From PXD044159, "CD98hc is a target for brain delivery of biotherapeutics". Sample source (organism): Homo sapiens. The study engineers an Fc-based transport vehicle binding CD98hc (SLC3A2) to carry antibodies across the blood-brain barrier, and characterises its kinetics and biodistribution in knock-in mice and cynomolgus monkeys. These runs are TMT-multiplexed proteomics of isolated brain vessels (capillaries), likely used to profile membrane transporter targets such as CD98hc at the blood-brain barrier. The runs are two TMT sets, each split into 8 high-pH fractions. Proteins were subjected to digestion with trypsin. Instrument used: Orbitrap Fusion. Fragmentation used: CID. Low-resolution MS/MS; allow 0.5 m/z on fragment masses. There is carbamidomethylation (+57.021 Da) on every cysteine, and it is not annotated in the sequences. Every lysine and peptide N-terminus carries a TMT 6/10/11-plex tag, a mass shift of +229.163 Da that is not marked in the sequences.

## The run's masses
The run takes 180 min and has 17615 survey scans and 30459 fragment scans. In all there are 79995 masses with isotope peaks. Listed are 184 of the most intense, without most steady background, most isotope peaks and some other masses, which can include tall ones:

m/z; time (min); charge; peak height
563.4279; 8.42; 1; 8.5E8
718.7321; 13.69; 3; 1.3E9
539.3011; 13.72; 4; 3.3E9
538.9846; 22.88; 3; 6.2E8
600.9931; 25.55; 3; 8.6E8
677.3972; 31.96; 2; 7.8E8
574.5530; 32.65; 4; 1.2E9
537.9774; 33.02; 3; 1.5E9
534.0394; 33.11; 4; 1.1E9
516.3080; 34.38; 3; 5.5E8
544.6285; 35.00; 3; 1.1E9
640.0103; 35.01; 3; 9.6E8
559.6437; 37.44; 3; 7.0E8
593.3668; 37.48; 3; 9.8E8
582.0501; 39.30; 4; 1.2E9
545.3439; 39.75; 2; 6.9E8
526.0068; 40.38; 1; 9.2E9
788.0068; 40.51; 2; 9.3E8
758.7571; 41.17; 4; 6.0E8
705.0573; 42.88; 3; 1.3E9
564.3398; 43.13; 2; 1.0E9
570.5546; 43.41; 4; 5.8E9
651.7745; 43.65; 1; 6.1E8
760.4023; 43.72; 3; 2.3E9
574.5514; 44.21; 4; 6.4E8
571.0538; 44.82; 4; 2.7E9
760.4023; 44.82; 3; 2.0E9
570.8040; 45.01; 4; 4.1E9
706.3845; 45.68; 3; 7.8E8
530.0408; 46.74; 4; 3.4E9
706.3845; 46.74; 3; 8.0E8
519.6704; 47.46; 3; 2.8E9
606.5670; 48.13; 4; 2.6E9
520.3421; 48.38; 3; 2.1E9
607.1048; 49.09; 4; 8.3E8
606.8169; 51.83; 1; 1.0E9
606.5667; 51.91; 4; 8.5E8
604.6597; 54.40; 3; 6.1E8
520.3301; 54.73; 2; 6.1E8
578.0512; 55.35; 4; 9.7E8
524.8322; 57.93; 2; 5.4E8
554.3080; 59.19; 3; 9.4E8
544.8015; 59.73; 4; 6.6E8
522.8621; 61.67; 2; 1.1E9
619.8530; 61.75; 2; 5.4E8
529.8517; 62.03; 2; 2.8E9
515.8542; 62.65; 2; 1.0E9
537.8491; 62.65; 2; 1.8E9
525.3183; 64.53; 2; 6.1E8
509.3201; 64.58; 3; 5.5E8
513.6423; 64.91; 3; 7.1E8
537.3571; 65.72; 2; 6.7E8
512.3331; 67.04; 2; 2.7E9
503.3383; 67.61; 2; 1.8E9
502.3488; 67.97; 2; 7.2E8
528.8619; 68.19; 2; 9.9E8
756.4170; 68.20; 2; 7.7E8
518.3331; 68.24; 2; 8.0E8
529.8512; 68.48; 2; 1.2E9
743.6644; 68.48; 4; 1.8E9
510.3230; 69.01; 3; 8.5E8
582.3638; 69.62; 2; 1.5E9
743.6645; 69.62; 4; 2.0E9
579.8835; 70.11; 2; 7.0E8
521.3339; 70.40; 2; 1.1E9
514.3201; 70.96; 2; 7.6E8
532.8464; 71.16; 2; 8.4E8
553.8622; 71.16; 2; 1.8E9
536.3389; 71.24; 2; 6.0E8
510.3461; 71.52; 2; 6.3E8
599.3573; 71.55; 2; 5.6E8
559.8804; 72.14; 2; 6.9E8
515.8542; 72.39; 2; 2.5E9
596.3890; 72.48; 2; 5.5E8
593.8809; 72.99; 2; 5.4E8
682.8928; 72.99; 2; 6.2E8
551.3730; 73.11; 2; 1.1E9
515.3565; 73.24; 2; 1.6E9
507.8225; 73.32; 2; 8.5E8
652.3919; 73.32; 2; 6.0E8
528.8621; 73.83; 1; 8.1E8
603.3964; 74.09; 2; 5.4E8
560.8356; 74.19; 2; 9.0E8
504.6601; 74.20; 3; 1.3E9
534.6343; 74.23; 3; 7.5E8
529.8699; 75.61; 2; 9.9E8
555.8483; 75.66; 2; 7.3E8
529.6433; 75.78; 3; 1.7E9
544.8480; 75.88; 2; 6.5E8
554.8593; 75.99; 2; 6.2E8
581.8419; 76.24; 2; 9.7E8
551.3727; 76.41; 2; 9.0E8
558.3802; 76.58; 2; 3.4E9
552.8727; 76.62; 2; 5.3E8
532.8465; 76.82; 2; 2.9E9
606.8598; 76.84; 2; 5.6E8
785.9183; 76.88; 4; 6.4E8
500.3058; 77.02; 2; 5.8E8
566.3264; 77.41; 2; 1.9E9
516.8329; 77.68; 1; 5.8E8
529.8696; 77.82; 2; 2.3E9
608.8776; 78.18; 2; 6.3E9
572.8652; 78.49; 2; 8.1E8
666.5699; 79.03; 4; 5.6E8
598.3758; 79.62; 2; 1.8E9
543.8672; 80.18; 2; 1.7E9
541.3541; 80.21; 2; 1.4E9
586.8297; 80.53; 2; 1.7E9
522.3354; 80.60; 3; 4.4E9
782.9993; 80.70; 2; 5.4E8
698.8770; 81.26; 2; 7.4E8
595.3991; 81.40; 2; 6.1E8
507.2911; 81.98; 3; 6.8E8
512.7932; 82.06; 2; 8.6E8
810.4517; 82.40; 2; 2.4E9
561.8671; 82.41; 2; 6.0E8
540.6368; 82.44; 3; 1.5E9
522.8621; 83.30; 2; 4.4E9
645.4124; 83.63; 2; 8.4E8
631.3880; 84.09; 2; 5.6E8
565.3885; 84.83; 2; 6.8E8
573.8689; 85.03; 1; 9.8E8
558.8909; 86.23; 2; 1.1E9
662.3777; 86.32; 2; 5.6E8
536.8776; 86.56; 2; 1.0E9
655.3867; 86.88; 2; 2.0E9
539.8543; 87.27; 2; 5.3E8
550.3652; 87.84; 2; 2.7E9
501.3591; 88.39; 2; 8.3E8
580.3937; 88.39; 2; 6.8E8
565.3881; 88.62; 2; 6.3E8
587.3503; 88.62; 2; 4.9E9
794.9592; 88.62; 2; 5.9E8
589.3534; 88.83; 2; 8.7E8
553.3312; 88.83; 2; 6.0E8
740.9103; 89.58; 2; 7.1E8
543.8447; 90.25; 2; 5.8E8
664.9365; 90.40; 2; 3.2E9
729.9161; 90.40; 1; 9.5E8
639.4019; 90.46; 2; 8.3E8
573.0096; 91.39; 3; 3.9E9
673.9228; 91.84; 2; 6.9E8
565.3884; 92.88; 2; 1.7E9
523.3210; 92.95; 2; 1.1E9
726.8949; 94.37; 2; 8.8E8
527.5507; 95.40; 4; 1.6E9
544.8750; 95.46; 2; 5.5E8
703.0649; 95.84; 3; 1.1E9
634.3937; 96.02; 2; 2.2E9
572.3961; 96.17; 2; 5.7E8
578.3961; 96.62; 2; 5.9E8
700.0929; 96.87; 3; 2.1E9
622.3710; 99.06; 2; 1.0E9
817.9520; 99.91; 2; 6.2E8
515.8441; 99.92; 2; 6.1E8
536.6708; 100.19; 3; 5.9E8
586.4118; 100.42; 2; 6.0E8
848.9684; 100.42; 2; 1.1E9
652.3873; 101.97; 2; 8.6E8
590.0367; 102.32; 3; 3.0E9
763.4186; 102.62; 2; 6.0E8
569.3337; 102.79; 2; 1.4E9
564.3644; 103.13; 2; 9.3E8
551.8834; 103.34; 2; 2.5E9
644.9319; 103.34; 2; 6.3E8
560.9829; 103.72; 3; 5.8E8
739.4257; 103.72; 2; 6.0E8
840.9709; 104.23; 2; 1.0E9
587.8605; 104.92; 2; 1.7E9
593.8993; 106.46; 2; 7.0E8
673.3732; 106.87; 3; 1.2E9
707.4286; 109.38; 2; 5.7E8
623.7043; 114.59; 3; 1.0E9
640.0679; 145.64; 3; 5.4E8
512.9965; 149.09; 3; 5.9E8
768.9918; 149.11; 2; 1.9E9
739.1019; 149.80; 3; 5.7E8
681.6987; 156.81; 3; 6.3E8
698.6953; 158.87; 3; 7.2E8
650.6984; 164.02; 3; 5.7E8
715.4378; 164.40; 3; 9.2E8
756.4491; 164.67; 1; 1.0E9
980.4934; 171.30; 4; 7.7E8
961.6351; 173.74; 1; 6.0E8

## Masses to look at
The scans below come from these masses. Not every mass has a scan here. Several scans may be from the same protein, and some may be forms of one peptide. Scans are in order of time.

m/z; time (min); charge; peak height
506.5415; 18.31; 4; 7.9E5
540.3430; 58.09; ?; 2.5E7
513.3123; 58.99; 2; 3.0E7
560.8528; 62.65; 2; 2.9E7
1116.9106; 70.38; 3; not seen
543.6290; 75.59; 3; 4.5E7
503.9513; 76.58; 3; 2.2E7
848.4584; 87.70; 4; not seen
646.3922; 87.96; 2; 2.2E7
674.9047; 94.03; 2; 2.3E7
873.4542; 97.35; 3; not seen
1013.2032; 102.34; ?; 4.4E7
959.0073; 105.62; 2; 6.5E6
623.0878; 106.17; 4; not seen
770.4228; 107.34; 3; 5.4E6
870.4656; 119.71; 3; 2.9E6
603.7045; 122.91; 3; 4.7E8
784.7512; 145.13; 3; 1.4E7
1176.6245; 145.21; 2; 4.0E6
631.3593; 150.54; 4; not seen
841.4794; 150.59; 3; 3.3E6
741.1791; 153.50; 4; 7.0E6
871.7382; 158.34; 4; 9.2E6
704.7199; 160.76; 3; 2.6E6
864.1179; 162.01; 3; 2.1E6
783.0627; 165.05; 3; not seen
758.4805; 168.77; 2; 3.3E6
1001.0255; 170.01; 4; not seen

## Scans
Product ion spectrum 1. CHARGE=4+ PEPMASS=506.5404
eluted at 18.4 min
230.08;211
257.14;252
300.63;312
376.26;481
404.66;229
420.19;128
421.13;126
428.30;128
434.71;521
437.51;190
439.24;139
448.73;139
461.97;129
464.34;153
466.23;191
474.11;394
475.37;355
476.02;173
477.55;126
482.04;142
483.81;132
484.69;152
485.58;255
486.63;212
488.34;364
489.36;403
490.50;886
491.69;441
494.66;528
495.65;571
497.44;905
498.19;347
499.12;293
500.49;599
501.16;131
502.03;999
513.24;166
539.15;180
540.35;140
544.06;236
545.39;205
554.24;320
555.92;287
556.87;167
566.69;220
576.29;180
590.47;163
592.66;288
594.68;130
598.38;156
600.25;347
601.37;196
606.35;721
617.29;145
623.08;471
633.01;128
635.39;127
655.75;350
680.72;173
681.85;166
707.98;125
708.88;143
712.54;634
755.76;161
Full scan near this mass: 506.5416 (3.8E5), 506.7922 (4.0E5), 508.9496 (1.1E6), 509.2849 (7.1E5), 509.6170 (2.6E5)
Ranked matches:
1. SATSSASRPHVLSHK: secure, 99%
Annotated peaks:
ion	m/z
y1	376.26
b12^3+ or y6^2+	475.37
b3 or b8^2+	489.36
precursor-18^4+	502.03
y2	513.24
b4	576.29
y3	600.25
b10^2+	606.35
b11^2+	655.75
b12^2+	712.54

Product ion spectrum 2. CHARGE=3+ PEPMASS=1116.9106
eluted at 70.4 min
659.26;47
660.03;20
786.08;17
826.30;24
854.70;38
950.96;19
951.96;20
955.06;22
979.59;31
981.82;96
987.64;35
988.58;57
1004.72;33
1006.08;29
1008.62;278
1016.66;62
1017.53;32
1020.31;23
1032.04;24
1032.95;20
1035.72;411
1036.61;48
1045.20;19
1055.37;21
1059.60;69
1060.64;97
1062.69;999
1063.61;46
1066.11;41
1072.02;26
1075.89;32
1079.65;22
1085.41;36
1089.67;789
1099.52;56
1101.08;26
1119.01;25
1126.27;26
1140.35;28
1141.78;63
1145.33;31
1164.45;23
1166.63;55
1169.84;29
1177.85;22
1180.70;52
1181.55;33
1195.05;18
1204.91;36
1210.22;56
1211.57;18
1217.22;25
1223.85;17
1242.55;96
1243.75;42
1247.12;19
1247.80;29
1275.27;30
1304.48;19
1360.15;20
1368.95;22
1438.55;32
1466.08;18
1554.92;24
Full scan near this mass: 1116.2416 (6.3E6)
Ranked matches: no peptide assigned

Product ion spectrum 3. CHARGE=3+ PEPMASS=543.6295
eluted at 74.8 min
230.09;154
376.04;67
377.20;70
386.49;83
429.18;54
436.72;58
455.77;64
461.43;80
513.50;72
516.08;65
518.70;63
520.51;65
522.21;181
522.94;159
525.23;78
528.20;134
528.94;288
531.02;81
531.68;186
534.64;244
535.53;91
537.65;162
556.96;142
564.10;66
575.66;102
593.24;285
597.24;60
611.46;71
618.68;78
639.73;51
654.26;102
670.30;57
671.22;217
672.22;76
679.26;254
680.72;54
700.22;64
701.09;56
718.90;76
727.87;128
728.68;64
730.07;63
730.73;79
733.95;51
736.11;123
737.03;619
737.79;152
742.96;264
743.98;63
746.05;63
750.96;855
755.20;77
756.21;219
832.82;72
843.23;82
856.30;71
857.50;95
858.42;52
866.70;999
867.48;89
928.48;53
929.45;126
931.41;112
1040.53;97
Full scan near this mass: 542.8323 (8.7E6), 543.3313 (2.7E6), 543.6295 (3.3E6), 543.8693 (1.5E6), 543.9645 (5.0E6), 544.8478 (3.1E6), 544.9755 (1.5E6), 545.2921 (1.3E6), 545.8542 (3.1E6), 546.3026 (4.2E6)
Ranked matches:
1. YSLYTTGWRPR: secure, 99%
Annotated peaks:
ion	m/z
y6^2+	386.49
y8^2+	518.70
precursor-18^3+	537.65
y9^2+	575.66
b3	593.24
y4-17	597.24
y10^2+	618.68
y5-17	654.26
y5	671.22
y5 M+1	672.22
b9^2+	679.26
b10^2+	727.87
b4	756.21
b5	857.50
b5 M+1	858.42

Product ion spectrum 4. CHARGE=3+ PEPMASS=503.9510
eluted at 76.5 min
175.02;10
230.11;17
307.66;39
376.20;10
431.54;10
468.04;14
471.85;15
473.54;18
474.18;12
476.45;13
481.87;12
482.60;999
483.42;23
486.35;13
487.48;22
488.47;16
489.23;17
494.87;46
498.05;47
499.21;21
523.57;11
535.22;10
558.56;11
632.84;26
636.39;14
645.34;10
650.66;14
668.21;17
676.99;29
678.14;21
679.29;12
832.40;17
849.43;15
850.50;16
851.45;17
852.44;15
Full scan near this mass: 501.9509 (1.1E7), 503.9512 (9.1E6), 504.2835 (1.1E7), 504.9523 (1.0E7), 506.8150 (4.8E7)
Ranked matches:
1. LRDFTLAM[Oxidation]AAR: probable, 95%
Annotated peaks:
ion	m/z
b3^2+	307.66
b9^2+	632.84

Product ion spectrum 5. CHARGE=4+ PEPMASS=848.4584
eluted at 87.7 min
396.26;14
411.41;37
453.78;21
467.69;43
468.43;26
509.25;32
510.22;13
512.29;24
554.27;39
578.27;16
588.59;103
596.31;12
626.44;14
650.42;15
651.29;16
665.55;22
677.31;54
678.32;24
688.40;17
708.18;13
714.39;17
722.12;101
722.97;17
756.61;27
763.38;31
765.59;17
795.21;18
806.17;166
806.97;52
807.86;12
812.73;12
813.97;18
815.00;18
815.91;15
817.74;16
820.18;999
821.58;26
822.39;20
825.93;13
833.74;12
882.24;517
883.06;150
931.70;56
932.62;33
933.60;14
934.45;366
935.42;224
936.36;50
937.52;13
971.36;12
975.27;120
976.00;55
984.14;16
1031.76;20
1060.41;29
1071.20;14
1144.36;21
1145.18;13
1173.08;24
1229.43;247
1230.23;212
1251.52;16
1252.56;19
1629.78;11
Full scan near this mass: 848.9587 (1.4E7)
Ranked matches:
1. GP[Oxidation]PGPP[Oxidation]GIP[Oxidation]GPAGISVPGKP[Oxidation]GQQGPTGAP[Oxidation]GPR: outside chance, 30%
2. GPP[Oxidation]GPP[Oxidation]GIP[Oxidation]GPAGISVPGKPGQQGP[Oxidation]TGAP[Oxidation]GPR: outside chance, 5%
3. something unlisted: favoured, 65%
The site of the modification is ambiguous.
Annotated peaks for the leading candidate:
ion	m/z
b7^2+	411.41
b4	554.27
y16^3+	588.59
b13^2+	665.55
b14^2+	722.12
y22^3+	763.38
b16-18^2+	806.17
y24^3+	820.18
b7	821.58
y16^2+	882.24
y17^2+	931.70
b8	934.45
b8 M+1	935.42
y18^2+	975.27
y19^2+	1031.76
y20^2+	1060.41
y22^2+	1144.36
y23^2+	1173.08
y24^2+	1229.43

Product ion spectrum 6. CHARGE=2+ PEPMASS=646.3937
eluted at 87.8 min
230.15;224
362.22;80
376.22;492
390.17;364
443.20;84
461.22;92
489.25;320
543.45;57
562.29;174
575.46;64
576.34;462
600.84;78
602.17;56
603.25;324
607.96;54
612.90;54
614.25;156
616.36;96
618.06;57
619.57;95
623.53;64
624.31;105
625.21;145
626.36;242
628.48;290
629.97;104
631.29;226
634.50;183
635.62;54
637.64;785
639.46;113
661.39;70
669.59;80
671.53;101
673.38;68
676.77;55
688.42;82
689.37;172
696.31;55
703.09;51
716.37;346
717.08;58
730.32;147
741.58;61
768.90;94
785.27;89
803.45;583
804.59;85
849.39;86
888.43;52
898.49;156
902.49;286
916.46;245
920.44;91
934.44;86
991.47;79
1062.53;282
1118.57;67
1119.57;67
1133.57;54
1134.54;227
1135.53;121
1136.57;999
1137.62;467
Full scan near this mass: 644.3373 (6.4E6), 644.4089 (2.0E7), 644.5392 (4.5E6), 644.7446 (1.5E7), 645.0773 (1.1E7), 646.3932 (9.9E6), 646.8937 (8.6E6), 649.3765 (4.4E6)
Ranked matches:
1. CVNLSIK: secure, 99%
Annotated peaks:
ion	m/z
a1	362.22
y1	376.22
b1	390.17
a2	461.22
b2 or y2	489.25
y3	576.34
b3	603.25
precursor-18^2+	637.64
y4	689.37
b4	716.37
b5-18	785.27
y5	803.45
y5 M+1	804.59
a6	888.43
b6-18	898.49
y6	902.49
b6	916.46

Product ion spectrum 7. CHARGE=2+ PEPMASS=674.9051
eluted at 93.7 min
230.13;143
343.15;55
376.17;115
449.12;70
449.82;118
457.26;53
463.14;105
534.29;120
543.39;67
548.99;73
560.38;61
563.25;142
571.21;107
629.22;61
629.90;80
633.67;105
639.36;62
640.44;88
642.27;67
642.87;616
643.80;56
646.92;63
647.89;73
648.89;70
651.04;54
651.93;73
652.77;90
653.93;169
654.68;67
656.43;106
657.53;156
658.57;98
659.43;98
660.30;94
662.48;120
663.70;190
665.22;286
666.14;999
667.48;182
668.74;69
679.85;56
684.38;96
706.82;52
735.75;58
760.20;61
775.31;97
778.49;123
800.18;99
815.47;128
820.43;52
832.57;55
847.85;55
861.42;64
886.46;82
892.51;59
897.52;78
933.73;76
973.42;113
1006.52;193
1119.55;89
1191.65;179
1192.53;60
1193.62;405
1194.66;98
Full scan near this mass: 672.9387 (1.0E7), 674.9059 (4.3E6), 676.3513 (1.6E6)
Ranked matches:
1. LNNLMASK: secure, 99%
Annotated peaks:
ion	m/z
b1	343.15
y1	376.17
b2	457.26
y2	463.14
y3	534.29
a3	543.39
b3	571.21
y4	665.22
precursor-18^2+	666.14
b4	684.38
y5	778.49
b5	815.47
b6	886.46
y6	892.51
b7	973.42
y7	1006.52

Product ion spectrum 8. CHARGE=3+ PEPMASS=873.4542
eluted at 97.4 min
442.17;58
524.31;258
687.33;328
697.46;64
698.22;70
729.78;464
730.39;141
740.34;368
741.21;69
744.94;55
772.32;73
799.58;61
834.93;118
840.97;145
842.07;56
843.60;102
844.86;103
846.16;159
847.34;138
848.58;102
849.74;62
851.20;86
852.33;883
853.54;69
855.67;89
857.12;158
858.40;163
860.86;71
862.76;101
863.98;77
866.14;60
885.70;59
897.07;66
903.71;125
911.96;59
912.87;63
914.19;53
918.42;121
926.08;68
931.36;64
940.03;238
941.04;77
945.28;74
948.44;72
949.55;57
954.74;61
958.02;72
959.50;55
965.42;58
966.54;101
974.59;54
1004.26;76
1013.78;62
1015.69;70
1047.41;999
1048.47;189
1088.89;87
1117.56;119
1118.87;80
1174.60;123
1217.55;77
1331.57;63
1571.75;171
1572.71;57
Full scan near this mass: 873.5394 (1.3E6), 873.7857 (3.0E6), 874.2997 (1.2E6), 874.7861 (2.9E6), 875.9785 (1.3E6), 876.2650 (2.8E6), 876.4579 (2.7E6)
Ranked matches:
1. GPM[Oxidation]GVP[Oxidation]GFLGINGIP[Oxidation]GHP[Oxidation]GQP[Oxidation]GPR: outside chance, 25%
2. GP[Oxidation]MGVP[Oxidation]GFLGINGIP[Oxidation]GHP[Oxidation]GQP[Oxidation]GPR: outside chance, 10%
3. something unlisted: favoured, 65%
The site of the modification is ambiguous.
Annotated peaks for the leading candidate:
ion	m/z
y4	442.17
y10^2+	524.31
b5	687.33
b13^2+	729.78
y7	740.34
y7 M+1	741.21
b17^2+	940.03
y19^2+	966.54
y10	1047.41
y10 M+1	1048.47
b20^2+	1088.89
b9	1117.56
b10	1174.60
y12	1217.55
y13	1331.57
b14	1571.75
b14 M+1	1572.71

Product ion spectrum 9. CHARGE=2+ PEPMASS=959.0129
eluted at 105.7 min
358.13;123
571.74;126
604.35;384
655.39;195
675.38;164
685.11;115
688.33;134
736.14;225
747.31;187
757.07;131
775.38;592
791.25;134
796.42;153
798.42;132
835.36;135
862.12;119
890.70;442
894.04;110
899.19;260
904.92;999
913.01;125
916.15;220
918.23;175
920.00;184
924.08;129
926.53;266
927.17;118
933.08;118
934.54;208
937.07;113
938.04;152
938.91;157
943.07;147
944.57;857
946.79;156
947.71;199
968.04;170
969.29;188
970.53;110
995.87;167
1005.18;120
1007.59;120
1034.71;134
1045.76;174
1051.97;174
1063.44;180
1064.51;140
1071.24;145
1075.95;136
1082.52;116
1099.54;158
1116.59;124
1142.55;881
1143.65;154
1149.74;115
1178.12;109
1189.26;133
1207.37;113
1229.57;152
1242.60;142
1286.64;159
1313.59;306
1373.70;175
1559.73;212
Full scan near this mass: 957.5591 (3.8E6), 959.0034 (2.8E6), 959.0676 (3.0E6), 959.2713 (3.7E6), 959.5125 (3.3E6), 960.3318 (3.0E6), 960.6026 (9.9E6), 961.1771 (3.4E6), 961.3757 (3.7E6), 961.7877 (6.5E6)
Ranked matches:
1. QWSGSPPICAPMK: secure, 99%
Annotated peaks:
ion	m/z
b1	358.13
y8^2+	571.74
y3	604.35
y4	675.38
b4	688.33
a5	747.31
b5	775.38
y5	835.36
b8	1082.52
y8	1142.55
y8 M+1	1143.65
y9	1229.57
b9	1242.60
y10	1286.64
b10	1313.59
y11	1373.70
y12	1559.73

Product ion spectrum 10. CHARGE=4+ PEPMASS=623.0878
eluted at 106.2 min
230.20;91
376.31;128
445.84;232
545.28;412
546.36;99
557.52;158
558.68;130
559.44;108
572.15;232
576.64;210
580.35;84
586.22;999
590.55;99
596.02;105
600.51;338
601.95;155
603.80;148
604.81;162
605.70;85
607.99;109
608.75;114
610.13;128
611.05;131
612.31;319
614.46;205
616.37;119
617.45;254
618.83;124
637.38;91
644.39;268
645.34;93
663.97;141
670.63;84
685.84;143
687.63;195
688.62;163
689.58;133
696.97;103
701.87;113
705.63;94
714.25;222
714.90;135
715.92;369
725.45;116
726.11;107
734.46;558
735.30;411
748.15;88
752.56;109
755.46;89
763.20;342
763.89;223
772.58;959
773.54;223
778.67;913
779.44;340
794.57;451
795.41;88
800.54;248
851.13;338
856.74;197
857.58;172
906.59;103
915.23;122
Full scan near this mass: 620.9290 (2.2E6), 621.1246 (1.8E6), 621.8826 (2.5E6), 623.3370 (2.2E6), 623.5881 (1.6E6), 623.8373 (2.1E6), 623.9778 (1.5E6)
Ranked matches:
1. DSIVQLCTARPERPMAFLR: favoured, 70%
2. something unlisted: outside chance, 30%
Annotated peaks:
ion	m/z
b3	545.28
b3 M+1	546.36
b13^3+	586.22
b9-18^2+	600.51
y5	637.38
b4	644.39
b4 M+1	645.34
b10^2+	687.63
y18^3+	715.92
y6	734.46
b5-17	755.46
b5 or b18^3+	772.58
b12^2+	800.54

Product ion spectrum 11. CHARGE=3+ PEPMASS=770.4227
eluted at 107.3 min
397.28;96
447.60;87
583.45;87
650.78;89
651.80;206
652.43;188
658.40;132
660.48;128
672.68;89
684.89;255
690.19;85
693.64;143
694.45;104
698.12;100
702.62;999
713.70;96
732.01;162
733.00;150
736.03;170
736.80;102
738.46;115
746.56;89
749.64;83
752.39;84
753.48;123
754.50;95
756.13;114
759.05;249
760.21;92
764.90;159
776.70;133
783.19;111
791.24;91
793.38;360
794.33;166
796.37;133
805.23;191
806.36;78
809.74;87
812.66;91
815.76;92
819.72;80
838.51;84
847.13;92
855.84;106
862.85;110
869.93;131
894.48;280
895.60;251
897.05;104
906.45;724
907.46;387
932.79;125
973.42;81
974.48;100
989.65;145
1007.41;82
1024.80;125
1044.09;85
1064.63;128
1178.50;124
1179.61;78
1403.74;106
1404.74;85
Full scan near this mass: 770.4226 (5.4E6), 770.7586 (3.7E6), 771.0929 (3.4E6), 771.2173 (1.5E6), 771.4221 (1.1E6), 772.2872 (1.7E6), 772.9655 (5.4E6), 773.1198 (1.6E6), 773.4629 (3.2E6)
Ranked matches:
1. GASVNFTPQNGITPLHIASR: secure, 99%
Annotated peaks:
ion	m/z
y7^2+	397.28
b11^2+	651.80
b5	658.40
y13^2+	702.62
b13^2+	759.05
y7	793.38
y7 M+1	794.33
y8	894.48
b7	906.45
b7 M+1	907.46
b16^2+ or y17^2+	932.79
b18^2+	1024.80
y10	1064.63
y13	1403.74
y13 M+1	1404.74

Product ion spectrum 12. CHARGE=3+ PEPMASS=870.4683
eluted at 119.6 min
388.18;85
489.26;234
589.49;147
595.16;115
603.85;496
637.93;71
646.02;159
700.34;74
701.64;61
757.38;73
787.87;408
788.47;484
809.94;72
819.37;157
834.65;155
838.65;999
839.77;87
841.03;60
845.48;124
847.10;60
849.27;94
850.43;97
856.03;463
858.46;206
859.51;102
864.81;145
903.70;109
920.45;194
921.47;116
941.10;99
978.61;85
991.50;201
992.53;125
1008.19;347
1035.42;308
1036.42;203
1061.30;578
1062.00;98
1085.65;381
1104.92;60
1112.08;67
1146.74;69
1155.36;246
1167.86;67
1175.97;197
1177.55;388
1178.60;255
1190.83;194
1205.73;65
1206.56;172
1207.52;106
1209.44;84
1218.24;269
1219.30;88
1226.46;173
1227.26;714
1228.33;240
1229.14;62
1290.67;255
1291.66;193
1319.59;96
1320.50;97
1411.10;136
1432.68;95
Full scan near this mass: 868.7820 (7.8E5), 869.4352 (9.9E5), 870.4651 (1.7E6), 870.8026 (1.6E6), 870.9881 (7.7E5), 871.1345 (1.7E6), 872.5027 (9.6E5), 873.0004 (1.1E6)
Ranked matches:
1. ASTPNGYDNGIIWATWKTR: secure, 99%
Annotated peaks:
ion	m/z
b2	388.18
b3	489.26
y7^2+	589.49
b10^2+	603.85
y8^2+	646.02
b5	700.34
b6	757.38
y11^2+	787.87
b13^2+	809.94
y4	819.37
b14^2+ or y12^2+	845.48
y5	920.45
y5 M+1	921.47
y6	991.50
y6 M+1	992.53
b8	1035.42
b8 M+1	1036.42
y16^2+	1061.30
y18^2+	1155.36
b17^2+	1167.86
y7	1177.55
y7 M+1	1178.60
b10	1206.56
b10 M+1	1207.52
b18^2+	1218.24
y8	1290.67
y8 M+1	1291.66
b11	1319.59
b11 M+1	1320.50
b12	1432.68

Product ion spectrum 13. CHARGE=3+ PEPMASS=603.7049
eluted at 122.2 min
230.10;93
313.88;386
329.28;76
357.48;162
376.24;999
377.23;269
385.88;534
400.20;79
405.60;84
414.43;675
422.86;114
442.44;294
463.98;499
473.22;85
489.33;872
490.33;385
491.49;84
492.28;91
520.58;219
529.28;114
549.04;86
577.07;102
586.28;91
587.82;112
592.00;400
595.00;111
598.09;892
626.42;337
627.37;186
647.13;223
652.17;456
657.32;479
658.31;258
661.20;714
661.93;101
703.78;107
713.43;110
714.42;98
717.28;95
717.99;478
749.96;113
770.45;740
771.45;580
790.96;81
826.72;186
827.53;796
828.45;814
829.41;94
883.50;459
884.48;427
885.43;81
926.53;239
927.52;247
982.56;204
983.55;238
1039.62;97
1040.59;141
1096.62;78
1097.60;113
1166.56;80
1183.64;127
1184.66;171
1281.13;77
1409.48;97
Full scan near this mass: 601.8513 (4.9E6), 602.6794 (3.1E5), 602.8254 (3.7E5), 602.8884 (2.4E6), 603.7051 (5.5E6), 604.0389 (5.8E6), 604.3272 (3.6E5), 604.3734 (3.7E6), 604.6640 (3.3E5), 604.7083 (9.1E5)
Ranked matches:
1. GLEQLLVGGSHLK: secure, 99%
Annotated peaks:
ion	m/z
y3^2+	313.88
b4^2+	329.28
y4^2+	357.48
y1	376.24
y1 M+1	377.23
y5^2+ or b5^2+	385.88
b2	400.20
y6^2+	414.43
b6^2+	442.44
y7^2+	463.98
y2	489.33
y2 M+1	490.33
b7^2+	492.28
y8^2+ or b8^2+	520.58
b3	529.28
b9^2+	549.04
y9^2+	577.07
y3	626.42
b4	657.32
b4 M+1	658.31
b11^2+	661.20
y4	713.43
b12^2+	717.28
y5 or b5	770.45
y6	827.53
b6	883.50
y7	926.53
b7	982.56
y8 or b8	1039.62
b9	1096.62
b10	1183.64

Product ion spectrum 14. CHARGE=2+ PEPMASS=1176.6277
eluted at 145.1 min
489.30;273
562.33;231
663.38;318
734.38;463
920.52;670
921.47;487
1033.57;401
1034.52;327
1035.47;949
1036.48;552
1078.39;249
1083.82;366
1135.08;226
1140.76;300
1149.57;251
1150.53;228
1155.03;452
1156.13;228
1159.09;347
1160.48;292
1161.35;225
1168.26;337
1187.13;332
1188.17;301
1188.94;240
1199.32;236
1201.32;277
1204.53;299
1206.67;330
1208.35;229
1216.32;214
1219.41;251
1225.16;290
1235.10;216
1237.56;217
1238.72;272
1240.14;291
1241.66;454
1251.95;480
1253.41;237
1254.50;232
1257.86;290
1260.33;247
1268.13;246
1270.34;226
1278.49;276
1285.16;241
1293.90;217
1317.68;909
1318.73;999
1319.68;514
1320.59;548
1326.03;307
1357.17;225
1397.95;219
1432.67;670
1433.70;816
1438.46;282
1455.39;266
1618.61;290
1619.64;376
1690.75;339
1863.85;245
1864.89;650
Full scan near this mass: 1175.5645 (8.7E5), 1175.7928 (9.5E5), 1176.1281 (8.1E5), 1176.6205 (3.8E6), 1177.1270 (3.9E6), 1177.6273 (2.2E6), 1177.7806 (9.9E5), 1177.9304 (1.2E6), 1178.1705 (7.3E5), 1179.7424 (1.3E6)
Against scan 12, this peptide measures about 257.14 Da lighter. Recurring here: that scan's b3, b8 and b10. Moved by the same mass: that scan's y4 to 562.33 (y2 here), y5 to 663.38 (y3 here), y6 to 734.38 (y4 here), y7 to 920.52 (y5 here), y8 to 1033.57 (y6 here).
Ranked matches:
1. ASTPNGYDNGIIWATWK: secure, 99%
Annotated peaks:
ion	m/z
b3	489.30
y2	562.33
y3	663.38
y4	734.38
y5	920.52
y5 M+1	921.47
y6	1033.57
y6 M+1	1034.52
b8	1035.47
b8 M+1	1036.48
b9	1149.57
b9 M+1	1150.53
b10	1206.67
y9	1317.68
y10 or b12	1432.67
y14	1863.85

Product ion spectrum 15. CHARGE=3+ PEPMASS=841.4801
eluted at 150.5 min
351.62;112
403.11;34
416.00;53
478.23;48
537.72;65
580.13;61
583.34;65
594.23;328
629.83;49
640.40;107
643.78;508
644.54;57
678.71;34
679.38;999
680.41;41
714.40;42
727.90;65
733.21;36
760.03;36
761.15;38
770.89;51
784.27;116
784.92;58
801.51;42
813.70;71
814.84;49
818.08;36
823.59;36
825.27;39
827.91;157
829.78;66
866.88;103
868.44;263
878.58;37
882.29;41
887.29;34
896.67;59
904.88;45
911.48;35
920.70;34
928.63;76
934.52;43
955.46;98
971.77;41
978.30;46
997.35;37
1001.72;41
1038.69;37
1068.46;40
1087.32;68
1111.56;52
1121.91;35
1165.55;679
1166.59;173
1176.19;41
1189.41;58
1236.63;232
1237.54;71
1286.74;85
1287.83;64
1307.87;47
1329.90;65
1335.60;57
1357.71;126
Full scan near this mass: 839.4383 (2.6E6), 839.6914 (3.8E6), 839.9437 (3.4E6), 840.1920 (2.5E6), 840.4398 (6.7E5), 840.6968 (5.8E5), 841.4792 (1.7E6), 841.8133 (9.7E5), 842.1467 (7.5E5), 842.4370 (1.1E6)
Ranked matches:
1. KDEWGLVAPISPGPLTPMR: secure, 99%
Annotated peaks:
ion	m/z
b2^2+	351.62
y3	403.11
y9^2+	478.23
b5^2+	537.72
y11^2+	583.34
b6^2+	594.23
b7^2+	643.78
b8^2+	679.38
y6	714.40
b9^2+	727.90
b10^2+	784.27
b11^2+	827.91
y8	868.44
y9	955.46
y10	1068.46
y11	1165.55
y11 M+1	1166.59
y12	1236.63
y12 M+1	1237.54
b7	1286.74
b7 M+1	1287.83
b8	1357.71

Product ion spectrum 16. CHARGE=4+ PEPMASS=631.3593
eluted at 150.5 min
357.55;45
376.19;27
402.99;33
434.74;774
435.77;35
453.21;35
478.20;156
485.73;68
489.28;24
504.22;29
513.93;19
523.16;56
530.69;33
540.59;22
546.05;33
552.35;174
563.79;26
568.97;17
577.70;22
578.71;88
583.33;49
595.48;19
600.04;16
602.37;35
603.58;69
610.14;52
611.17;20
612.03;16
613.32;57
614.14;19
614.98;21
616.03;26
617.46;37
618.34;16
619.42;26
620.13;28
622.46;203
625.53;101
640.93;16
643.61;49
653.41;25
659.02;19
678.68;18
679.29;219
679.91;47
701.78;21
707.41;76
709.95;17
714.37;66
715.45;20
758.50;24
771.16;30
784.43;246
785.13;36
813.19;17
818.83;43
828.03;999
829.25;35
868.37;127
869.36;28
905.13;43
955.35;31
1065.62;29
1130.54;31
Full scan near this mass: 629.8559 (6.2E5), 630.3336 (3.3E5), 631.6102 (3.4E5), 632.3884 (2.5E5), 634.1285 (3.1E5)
The same neutral mass as scan 15, at another charge and at about the same time. Shared peaks include that scan's b8^2+, b10^2+, b11^2+, y6, y8, y9, y9^2+ and y11^2+.
Ranked matches:
1. KDEWGLVAPISPGPLTPMR: secure, 99%
Annotated peaks:
ion	m/z
y8^2+	434.74
y9^2+	478.20
y4	504.22
y11^2+	583.33
y5	617.46
y5 M+1	618.34
b8^2+	679.29
y6	714.37
y6 M+1	715.45
b10^2+	784.43
b11^2+	828.03
y8	868.37
y8 M+1	869.36
b13^2+	905.13
y9	955.35

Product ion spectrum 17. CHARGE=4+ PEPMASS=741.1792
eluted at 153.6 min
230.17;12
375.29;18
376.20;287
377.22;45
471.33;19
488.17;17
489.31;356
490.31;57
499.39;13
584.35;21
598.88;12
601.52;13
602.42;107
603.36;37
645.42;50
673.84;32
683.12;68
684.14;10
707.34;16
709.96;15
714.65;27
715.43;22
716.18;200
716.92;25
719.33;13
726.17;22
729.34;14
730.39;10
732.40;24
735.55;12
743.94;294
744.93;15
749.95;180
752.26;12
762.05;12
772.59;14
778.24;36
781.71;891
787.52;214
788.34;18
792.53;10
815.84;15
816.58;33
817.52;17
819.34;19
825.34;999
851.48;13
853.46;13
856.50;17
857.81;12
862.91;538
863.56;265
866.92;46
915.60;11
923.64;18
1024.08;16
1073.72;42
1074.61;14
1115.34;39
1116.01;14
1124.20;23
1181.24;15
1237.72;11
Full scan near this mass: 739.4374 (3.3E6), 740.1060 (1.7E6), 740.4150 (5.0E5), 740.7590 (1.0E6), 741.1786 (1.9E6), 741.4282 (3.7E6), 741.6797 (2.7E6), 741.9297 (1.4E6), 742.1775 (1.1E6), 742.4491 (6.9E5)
Ranked matches:
1. LGYSPLHQAAQQGHTDIVTLLLK: probable, 90%
Annotated peaks:
ion	m/z
y1	376.20
y1 M+1	377.22
y2	489.31
y2 M+1	490.31
y3-18	584.35
y3	602.42
y3 M+1	603.36
b16^3+	645.42
b18^3+	716.18
b19-18^3+	743.94
b19^3+	749.95
b13-18^2+ or b20-18^3+	781.71
b20^3+	787.52
y5	816.58
y5 M+1	817.52
b21^3+	825.34
b22^3+	862.91
b18^2+	1073.72
b19^2+	1124.20

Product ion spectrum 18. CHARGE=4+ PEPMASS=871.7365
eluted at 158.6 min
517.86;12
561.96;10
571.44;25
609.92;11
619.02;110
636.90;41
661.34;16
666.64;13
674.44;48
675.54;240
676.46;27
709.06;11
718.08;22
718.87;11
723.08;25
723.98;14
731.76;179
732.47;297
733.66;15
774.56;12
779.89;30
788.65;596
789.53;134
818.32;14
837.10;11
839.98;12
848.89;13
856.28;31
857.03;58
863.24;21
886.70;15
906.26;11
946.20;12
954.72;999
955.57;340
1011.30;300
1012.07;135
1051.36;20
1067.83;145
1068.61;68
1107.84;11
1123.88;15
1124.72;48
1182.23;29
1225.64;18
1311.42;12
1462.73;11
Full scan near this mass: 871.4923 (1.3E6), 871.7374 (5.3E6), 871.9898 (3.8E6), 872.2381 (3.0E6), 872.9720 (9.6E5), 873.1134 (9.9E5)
Ranked matches:
1. HIAQLAGNSDLILPVPAFNVIN[Deamidated]GGSHAGNK: uncertain, 55%
2. HIAQLAGNSDLILPVPAFNVINGGSHAGN[Deamidated]K: outside chance, 15%
3. HIAQLAGNSDLILPVPAFN[Deamidated]VINGGSHAGNK: outside chance, 15%
4. something unlisted: outside chance, 15%
The site of the modification is ambiguous.
Annotated peaks for the leading candidate:
ion	m/z
b10^2+	619.02
b11^2+	675.54
b12^2+	731.76
b13^2+ or y21^3+	788.65
y15^2+	857.03
y17^2+	954.72
y18^2+	1011.30
y19^2+	1067.83
y20^2+	1124.72
y21^2+	1182.23

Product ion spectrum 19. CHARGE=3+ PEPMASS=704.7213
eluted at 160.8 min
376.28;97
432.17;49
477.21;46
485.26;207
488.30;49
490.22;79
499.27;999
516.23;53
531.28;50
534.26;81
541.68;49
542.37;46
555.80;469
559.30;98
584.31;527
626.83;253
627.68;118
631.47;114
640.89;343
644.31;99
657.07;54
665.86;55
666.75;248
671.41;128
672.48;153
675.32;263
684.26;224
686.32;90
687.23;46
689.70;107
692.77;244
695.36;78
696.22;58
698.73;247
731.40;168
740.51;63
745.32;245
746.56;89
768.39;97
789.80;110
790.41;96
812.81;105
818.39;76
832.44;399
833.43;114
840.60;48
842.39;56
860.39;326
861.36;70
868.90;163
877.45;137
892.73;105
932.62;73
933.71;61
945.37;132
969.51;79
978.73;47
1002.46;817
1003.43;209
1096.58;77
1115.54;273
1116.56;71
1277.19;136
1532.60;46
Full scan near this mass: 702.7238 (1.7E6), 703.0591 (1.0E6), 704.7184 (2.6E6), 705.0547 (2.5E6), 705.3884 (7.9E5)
Ranked matches:
1. MAVISEHLGLSWAELAR: secure, 99%
Annotated peaks:
ion	m/z
b2	432.17
y4	488.30
b7^2+	499.27
b3	531.28
b8^2+	555.80
y5	559.30
b9^2+	584.31
y11^2+	626.83
b10^2+	640.89
b4	644.31
b11-18^2+	675.32
b11^2+	684.26
precursor-18^3+	698.73
b5	731.40
y6	745.32
b12-18^2+	768.39
b13^2+	812.81
y7	832.44
y7 M+1	833.43
b6-18	842.39
b6	860.39
b6 M+1	861.36
b14-18^2+ or b14-17^2+	868.90
b14^2+	877.45
y8	945.37
y9	1002.46
y9 M+1	1003.43
y10	1115.54
y10 M+1	1116.56

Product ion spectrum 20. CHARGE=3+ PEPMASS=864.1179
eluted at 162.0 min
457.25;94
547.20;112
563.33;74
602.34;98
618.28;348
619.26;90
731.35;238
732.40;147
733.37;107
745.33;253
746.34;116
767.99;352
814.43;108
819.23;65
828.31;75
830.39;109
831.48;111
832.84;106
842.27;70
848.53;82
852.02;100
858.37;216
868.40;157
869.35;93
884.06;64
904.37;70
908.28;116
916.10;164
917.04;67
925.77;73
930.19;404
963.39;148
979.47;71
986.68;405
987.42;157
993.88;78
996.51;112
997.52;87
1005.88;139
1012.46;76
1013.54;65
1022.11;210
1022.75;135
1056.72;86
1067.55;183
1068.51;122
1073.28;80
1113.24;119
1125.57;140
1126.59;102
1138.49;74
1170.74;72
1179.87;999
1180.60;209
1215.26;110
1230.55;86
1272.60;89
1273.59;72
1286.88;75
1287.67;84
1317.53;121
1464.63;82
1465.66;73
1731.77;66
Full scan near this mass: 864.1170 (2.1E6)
Ranked matches:
1. QVCQLPGLFSYAQHIASIDGR at M+1: probable, 85%
2. something unlisted: outside chance, 15%
Annotated peaks:
ion	m/z
b2	457.25
y5	547.20
b8^2+	563.33
y6	618.28
y6 M+1	619.26
y7	731.35
y7 M+1	732.40
b4	745.33
b4 M+1	746.34
a5	830.39
b5	858.37
y8	868.40
y8 M+1	869.35
b14^2+	930.19
y9-17	979.47
b15^2+	986.68
y18^2+	987.42
y9	996.51
y9 M+1	997.52
b7	1012.46
b16^2+	1022.11
b17-18^2+	1056.72
y10	1067.55
y10 M+1	1068.51
b18-18^2+	1113.24
b8	1125.57
b8 M+1	1126.59
b19-18^2+	1170.74
b19^2+	1179.87
y11	1230.55
b9	1272.60
b9 M+1	1273.59
y12	1317.53
y13	1464.63
y13 M+1	1465.66
y16	1731.77

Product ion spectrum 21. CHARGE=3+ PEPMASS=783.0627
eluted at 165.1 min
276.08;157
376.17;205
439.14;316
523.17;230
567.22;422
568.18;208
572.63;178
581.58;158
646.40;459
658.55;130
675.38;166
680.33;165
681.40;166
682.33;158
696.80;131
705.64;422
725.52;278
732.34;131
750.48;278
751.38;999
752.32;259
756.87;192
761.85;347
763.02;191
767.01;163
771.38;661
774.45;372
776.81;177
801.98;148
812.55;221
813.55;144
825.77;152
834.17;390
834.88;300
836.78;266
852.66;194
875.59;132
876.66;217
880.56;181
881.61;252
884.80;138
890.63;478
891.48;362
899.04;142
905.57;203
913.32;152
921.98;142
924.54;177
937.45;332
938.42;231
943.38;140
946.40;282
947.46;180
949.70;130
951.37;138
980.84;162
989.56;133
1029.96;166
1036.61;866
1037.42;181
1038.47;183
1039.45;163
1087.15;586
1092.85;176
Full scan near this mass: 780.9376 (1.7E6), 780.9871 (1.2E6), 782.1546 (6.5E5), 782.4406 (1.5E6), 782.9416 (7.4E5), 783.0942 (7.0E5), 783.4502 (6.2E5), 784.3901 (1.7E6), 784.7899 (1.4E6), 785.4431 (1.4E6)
Ranked matches:
1. SLQWMAGGTFTGEALQYTR at M+1: favoured, 70%
2. SLQ[Deamidated]WMAGGTFTGEALQYTR: outside chance, 15%
3. something unlisted: outside chance, 15%
The 1 Da shift has two readings: isotope or deamidation.
Annotated peaks for the leading candidate:
ion	m/z
y2	276.08
y6^2+	376.17
y3	439.14
y4	567.22
y4 M+1	568.18
y5	680.33
b11^2+	705.64
y6	751.38
y6 M+1	752.32
precursor-18^3+	776.81
y15^2+	801.98
b14^2+	834.17
b15^2+	890.63
y8	937.45
y8 M+1	938.42
b6	946.40
b6 M+1	947.46
y9	1038.47

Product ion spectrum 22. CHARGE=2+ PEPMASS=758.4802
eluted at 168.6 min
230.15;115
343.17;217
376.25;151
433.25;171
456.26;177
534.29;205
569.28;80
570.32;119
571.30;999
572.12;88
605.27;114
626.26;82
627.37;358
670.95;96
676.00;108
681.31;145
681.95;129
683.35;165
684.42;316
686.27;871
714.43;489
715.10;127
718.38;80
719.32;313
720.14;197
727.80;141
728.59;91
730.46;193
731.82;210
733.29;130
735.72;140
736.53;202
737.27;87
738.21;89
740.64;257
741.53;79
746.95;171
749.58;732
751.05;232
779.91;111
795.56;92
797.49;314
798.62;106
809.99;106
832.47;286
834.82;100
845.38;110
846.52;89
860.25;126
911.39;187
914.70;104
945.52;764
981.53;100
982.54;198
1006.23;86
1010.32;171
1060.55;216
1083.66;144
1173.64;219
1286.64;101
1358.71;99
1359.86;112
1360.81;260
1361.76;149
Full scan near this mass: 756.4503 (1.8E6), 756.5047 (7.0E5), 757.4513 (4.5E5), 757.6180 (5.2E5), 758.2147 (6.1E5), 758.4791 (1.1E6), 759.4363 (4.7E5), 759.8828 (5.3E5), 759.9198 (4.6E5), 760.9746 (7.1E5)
Ranked matches:
1. ILVQLGETGK: secure, 99%
Annotated peaks:
ion	m/z
b1	343.17
y1	376.25
y2	433.25
b2	456.26
y3	534.29
b4	683.35
precursor-18^2+	749.58
b7	982.54
y8	1060.55
b8	1083.66
y9	1173.64

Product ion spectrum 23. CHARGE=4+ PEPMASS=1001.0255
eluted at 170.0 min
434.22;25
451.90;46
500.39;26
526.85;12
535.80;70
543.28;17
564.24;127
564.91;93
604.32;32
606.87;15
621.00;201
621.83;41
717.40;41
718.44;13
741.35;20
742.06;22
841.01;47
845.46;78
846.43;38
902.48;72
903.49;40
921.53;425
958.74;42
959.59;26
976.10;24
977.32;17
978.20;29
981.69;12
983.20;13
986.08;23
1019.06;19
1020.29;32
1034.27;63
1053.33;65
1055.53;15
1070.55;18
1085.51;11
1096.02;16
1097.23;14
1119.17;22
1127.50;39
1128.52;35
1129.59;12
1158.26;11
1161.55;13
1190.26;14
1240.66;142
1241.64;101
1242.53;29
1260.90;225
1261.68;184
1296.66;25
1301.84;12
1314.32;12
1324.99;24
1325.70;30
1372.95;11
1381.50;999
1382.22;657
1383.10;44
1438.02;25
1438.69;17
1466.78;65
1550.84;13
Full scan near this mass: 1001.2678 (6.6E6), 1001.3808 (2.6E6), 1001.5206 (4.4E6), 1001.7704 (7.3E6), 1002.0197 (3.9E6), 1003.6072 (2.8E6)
Ranked matches:
1. GFP[Oxidation]GLQGPAGLP[Oxidation]GAP[Oxidation]GISLPSLIAGQP[Oxidation]GDP[Oxidation]GRP[Oxidation]GLDGER: outside chance, 35%
2. something unlisted: favoured, 65%
Annotated peaks:
ion	m/z
b2	434.22
b10^2+	564.24
b4	604.32
b11^2+	621.00
b5	717.40
b5 M+1	718.44
b6	845.46
b6 M+1	846.43
b7	902.48
b7 M+1	903.49
y28^3+	921.53
b9	1070.55
y22^2+	1119.17
b10	1127.50
b10 M+1	1128.52
b11	1240.66
b11 M+1	1241.64
y25^2+	1260.90
a12	1325.70
y28^2+	1381.50

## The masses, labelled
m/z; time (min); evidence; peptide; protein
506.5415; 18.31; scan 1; SATSSASRPHVLSHK; FARP1
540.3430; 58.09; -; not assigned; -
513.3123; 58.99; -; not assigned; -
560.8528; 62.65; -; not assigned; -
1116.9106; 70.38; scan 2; not assigned; -
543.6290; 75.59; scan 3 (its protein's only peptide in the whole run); YSLYTTGWRPR; EMILIN3 (rests on one peptide)
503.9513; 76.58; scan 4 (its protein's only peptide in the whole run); LRDFTLAM[Oxidation]AAR; OLFML3 (rests on one peptide)
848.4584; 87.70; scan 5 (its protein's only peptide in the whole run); GP[Oxidation]PGPP[Oxidation]GIP[Oxidation]GPAGISVPGKP[Oxidation]GQQGPTGAP[Oxidation]GPR (only a guess); COL10A1, if the peptide is right (rests on one peptide)
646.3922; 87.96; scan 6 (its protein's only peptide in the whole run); CVNLSIK; GSDMD (rests on one peptide)
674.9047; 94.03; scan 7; LNNLMASK; GABRA1 (or a close relative)
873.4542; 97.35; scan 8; GPM[Oxidation]GVP[Oxidation]GFLGINGIP[Oxidation]GHP[Oxidation]GQP[Oxidation]GPR (only a guess); COL4A6, if the peptide is right
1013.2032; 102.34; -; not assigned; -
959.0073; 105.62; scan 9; QWSGSPPICAPMK; SRPX2
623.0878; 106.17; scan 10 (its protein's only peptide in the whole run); DSIVQLCTARPERPMAFLR (uncertain); PRKAR1A, if the peptide is right (rests on one peptide)
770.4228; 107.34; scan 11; GASVNFTPQNGITPLHIASR; ANK1
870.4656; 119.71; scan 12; ASTPNGYDNGIIWATWKTR; FGG
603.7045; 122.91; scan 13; GLEQLLVGGSHLK; COL6A1
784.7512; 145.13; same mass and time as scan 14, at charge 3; ASTPNGYDNGIIWATWK; FGG
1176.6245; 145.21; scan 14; ASTPNGYDNGIIWATWK; FGG
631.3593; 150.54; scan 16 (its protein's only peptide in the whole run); KDEWGLVAPISPGPLTPMR; MAP2 (rests on one peptide)
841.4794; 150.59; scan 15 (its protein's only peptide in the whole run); KDEWGLVAPISPGPLTPMR; MAP2 (rests on one peptide)
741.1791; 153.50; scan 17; LGYSPLHQAAQQGHTDIVTLLLK; ANK1
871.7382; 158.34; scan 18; HIAQLAGNSDLILPVPAFNVIN[Deamidated]GGSHAGNK (site uncertain); ENO2
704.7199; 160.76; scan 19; MAVISEHLGLSWAELAR; ANK1
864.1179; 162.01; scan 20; QVCQLPGLFSYAQHIASIDGR at M+1; MTCH2
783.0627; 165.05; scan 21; SLQWMAGGTFTGEALQYTR at M+1 (uncertain); COL6A1
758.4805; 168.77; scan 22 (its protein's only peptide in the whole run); ILVQLGETGK; CCDC63 (rests on one peptide)
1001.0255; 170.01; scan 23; GFP[Oxidation]GLQGPAGLP[Oxidation]GAP[Oxidation]GISLPSLIAGQP[Oxidation]GDP[Oxidation]GRP[Oxidation]GLDGER (only a guess); COL4A6, if the peptide is right

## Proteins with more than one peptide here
- Scans 11, 17 and 19: 3 peptides of Ankyrin-1 (ANK1, P16157). These scans cover residues 229-248, 733-755 and 1407-1423 of its 1881 residues.
- Scans 12 and 14: 2 peptides of Fibrinogen gamma chain (FGG, P02679). These scans cover residues 383-401 of its 453 residues.
- Scans 13 and 21: 2 peptides of Collagen alpha-1(VI) chain (COL6A1, P12109). These scans cover residues 136-148 and 693-711 of its 1028 residues.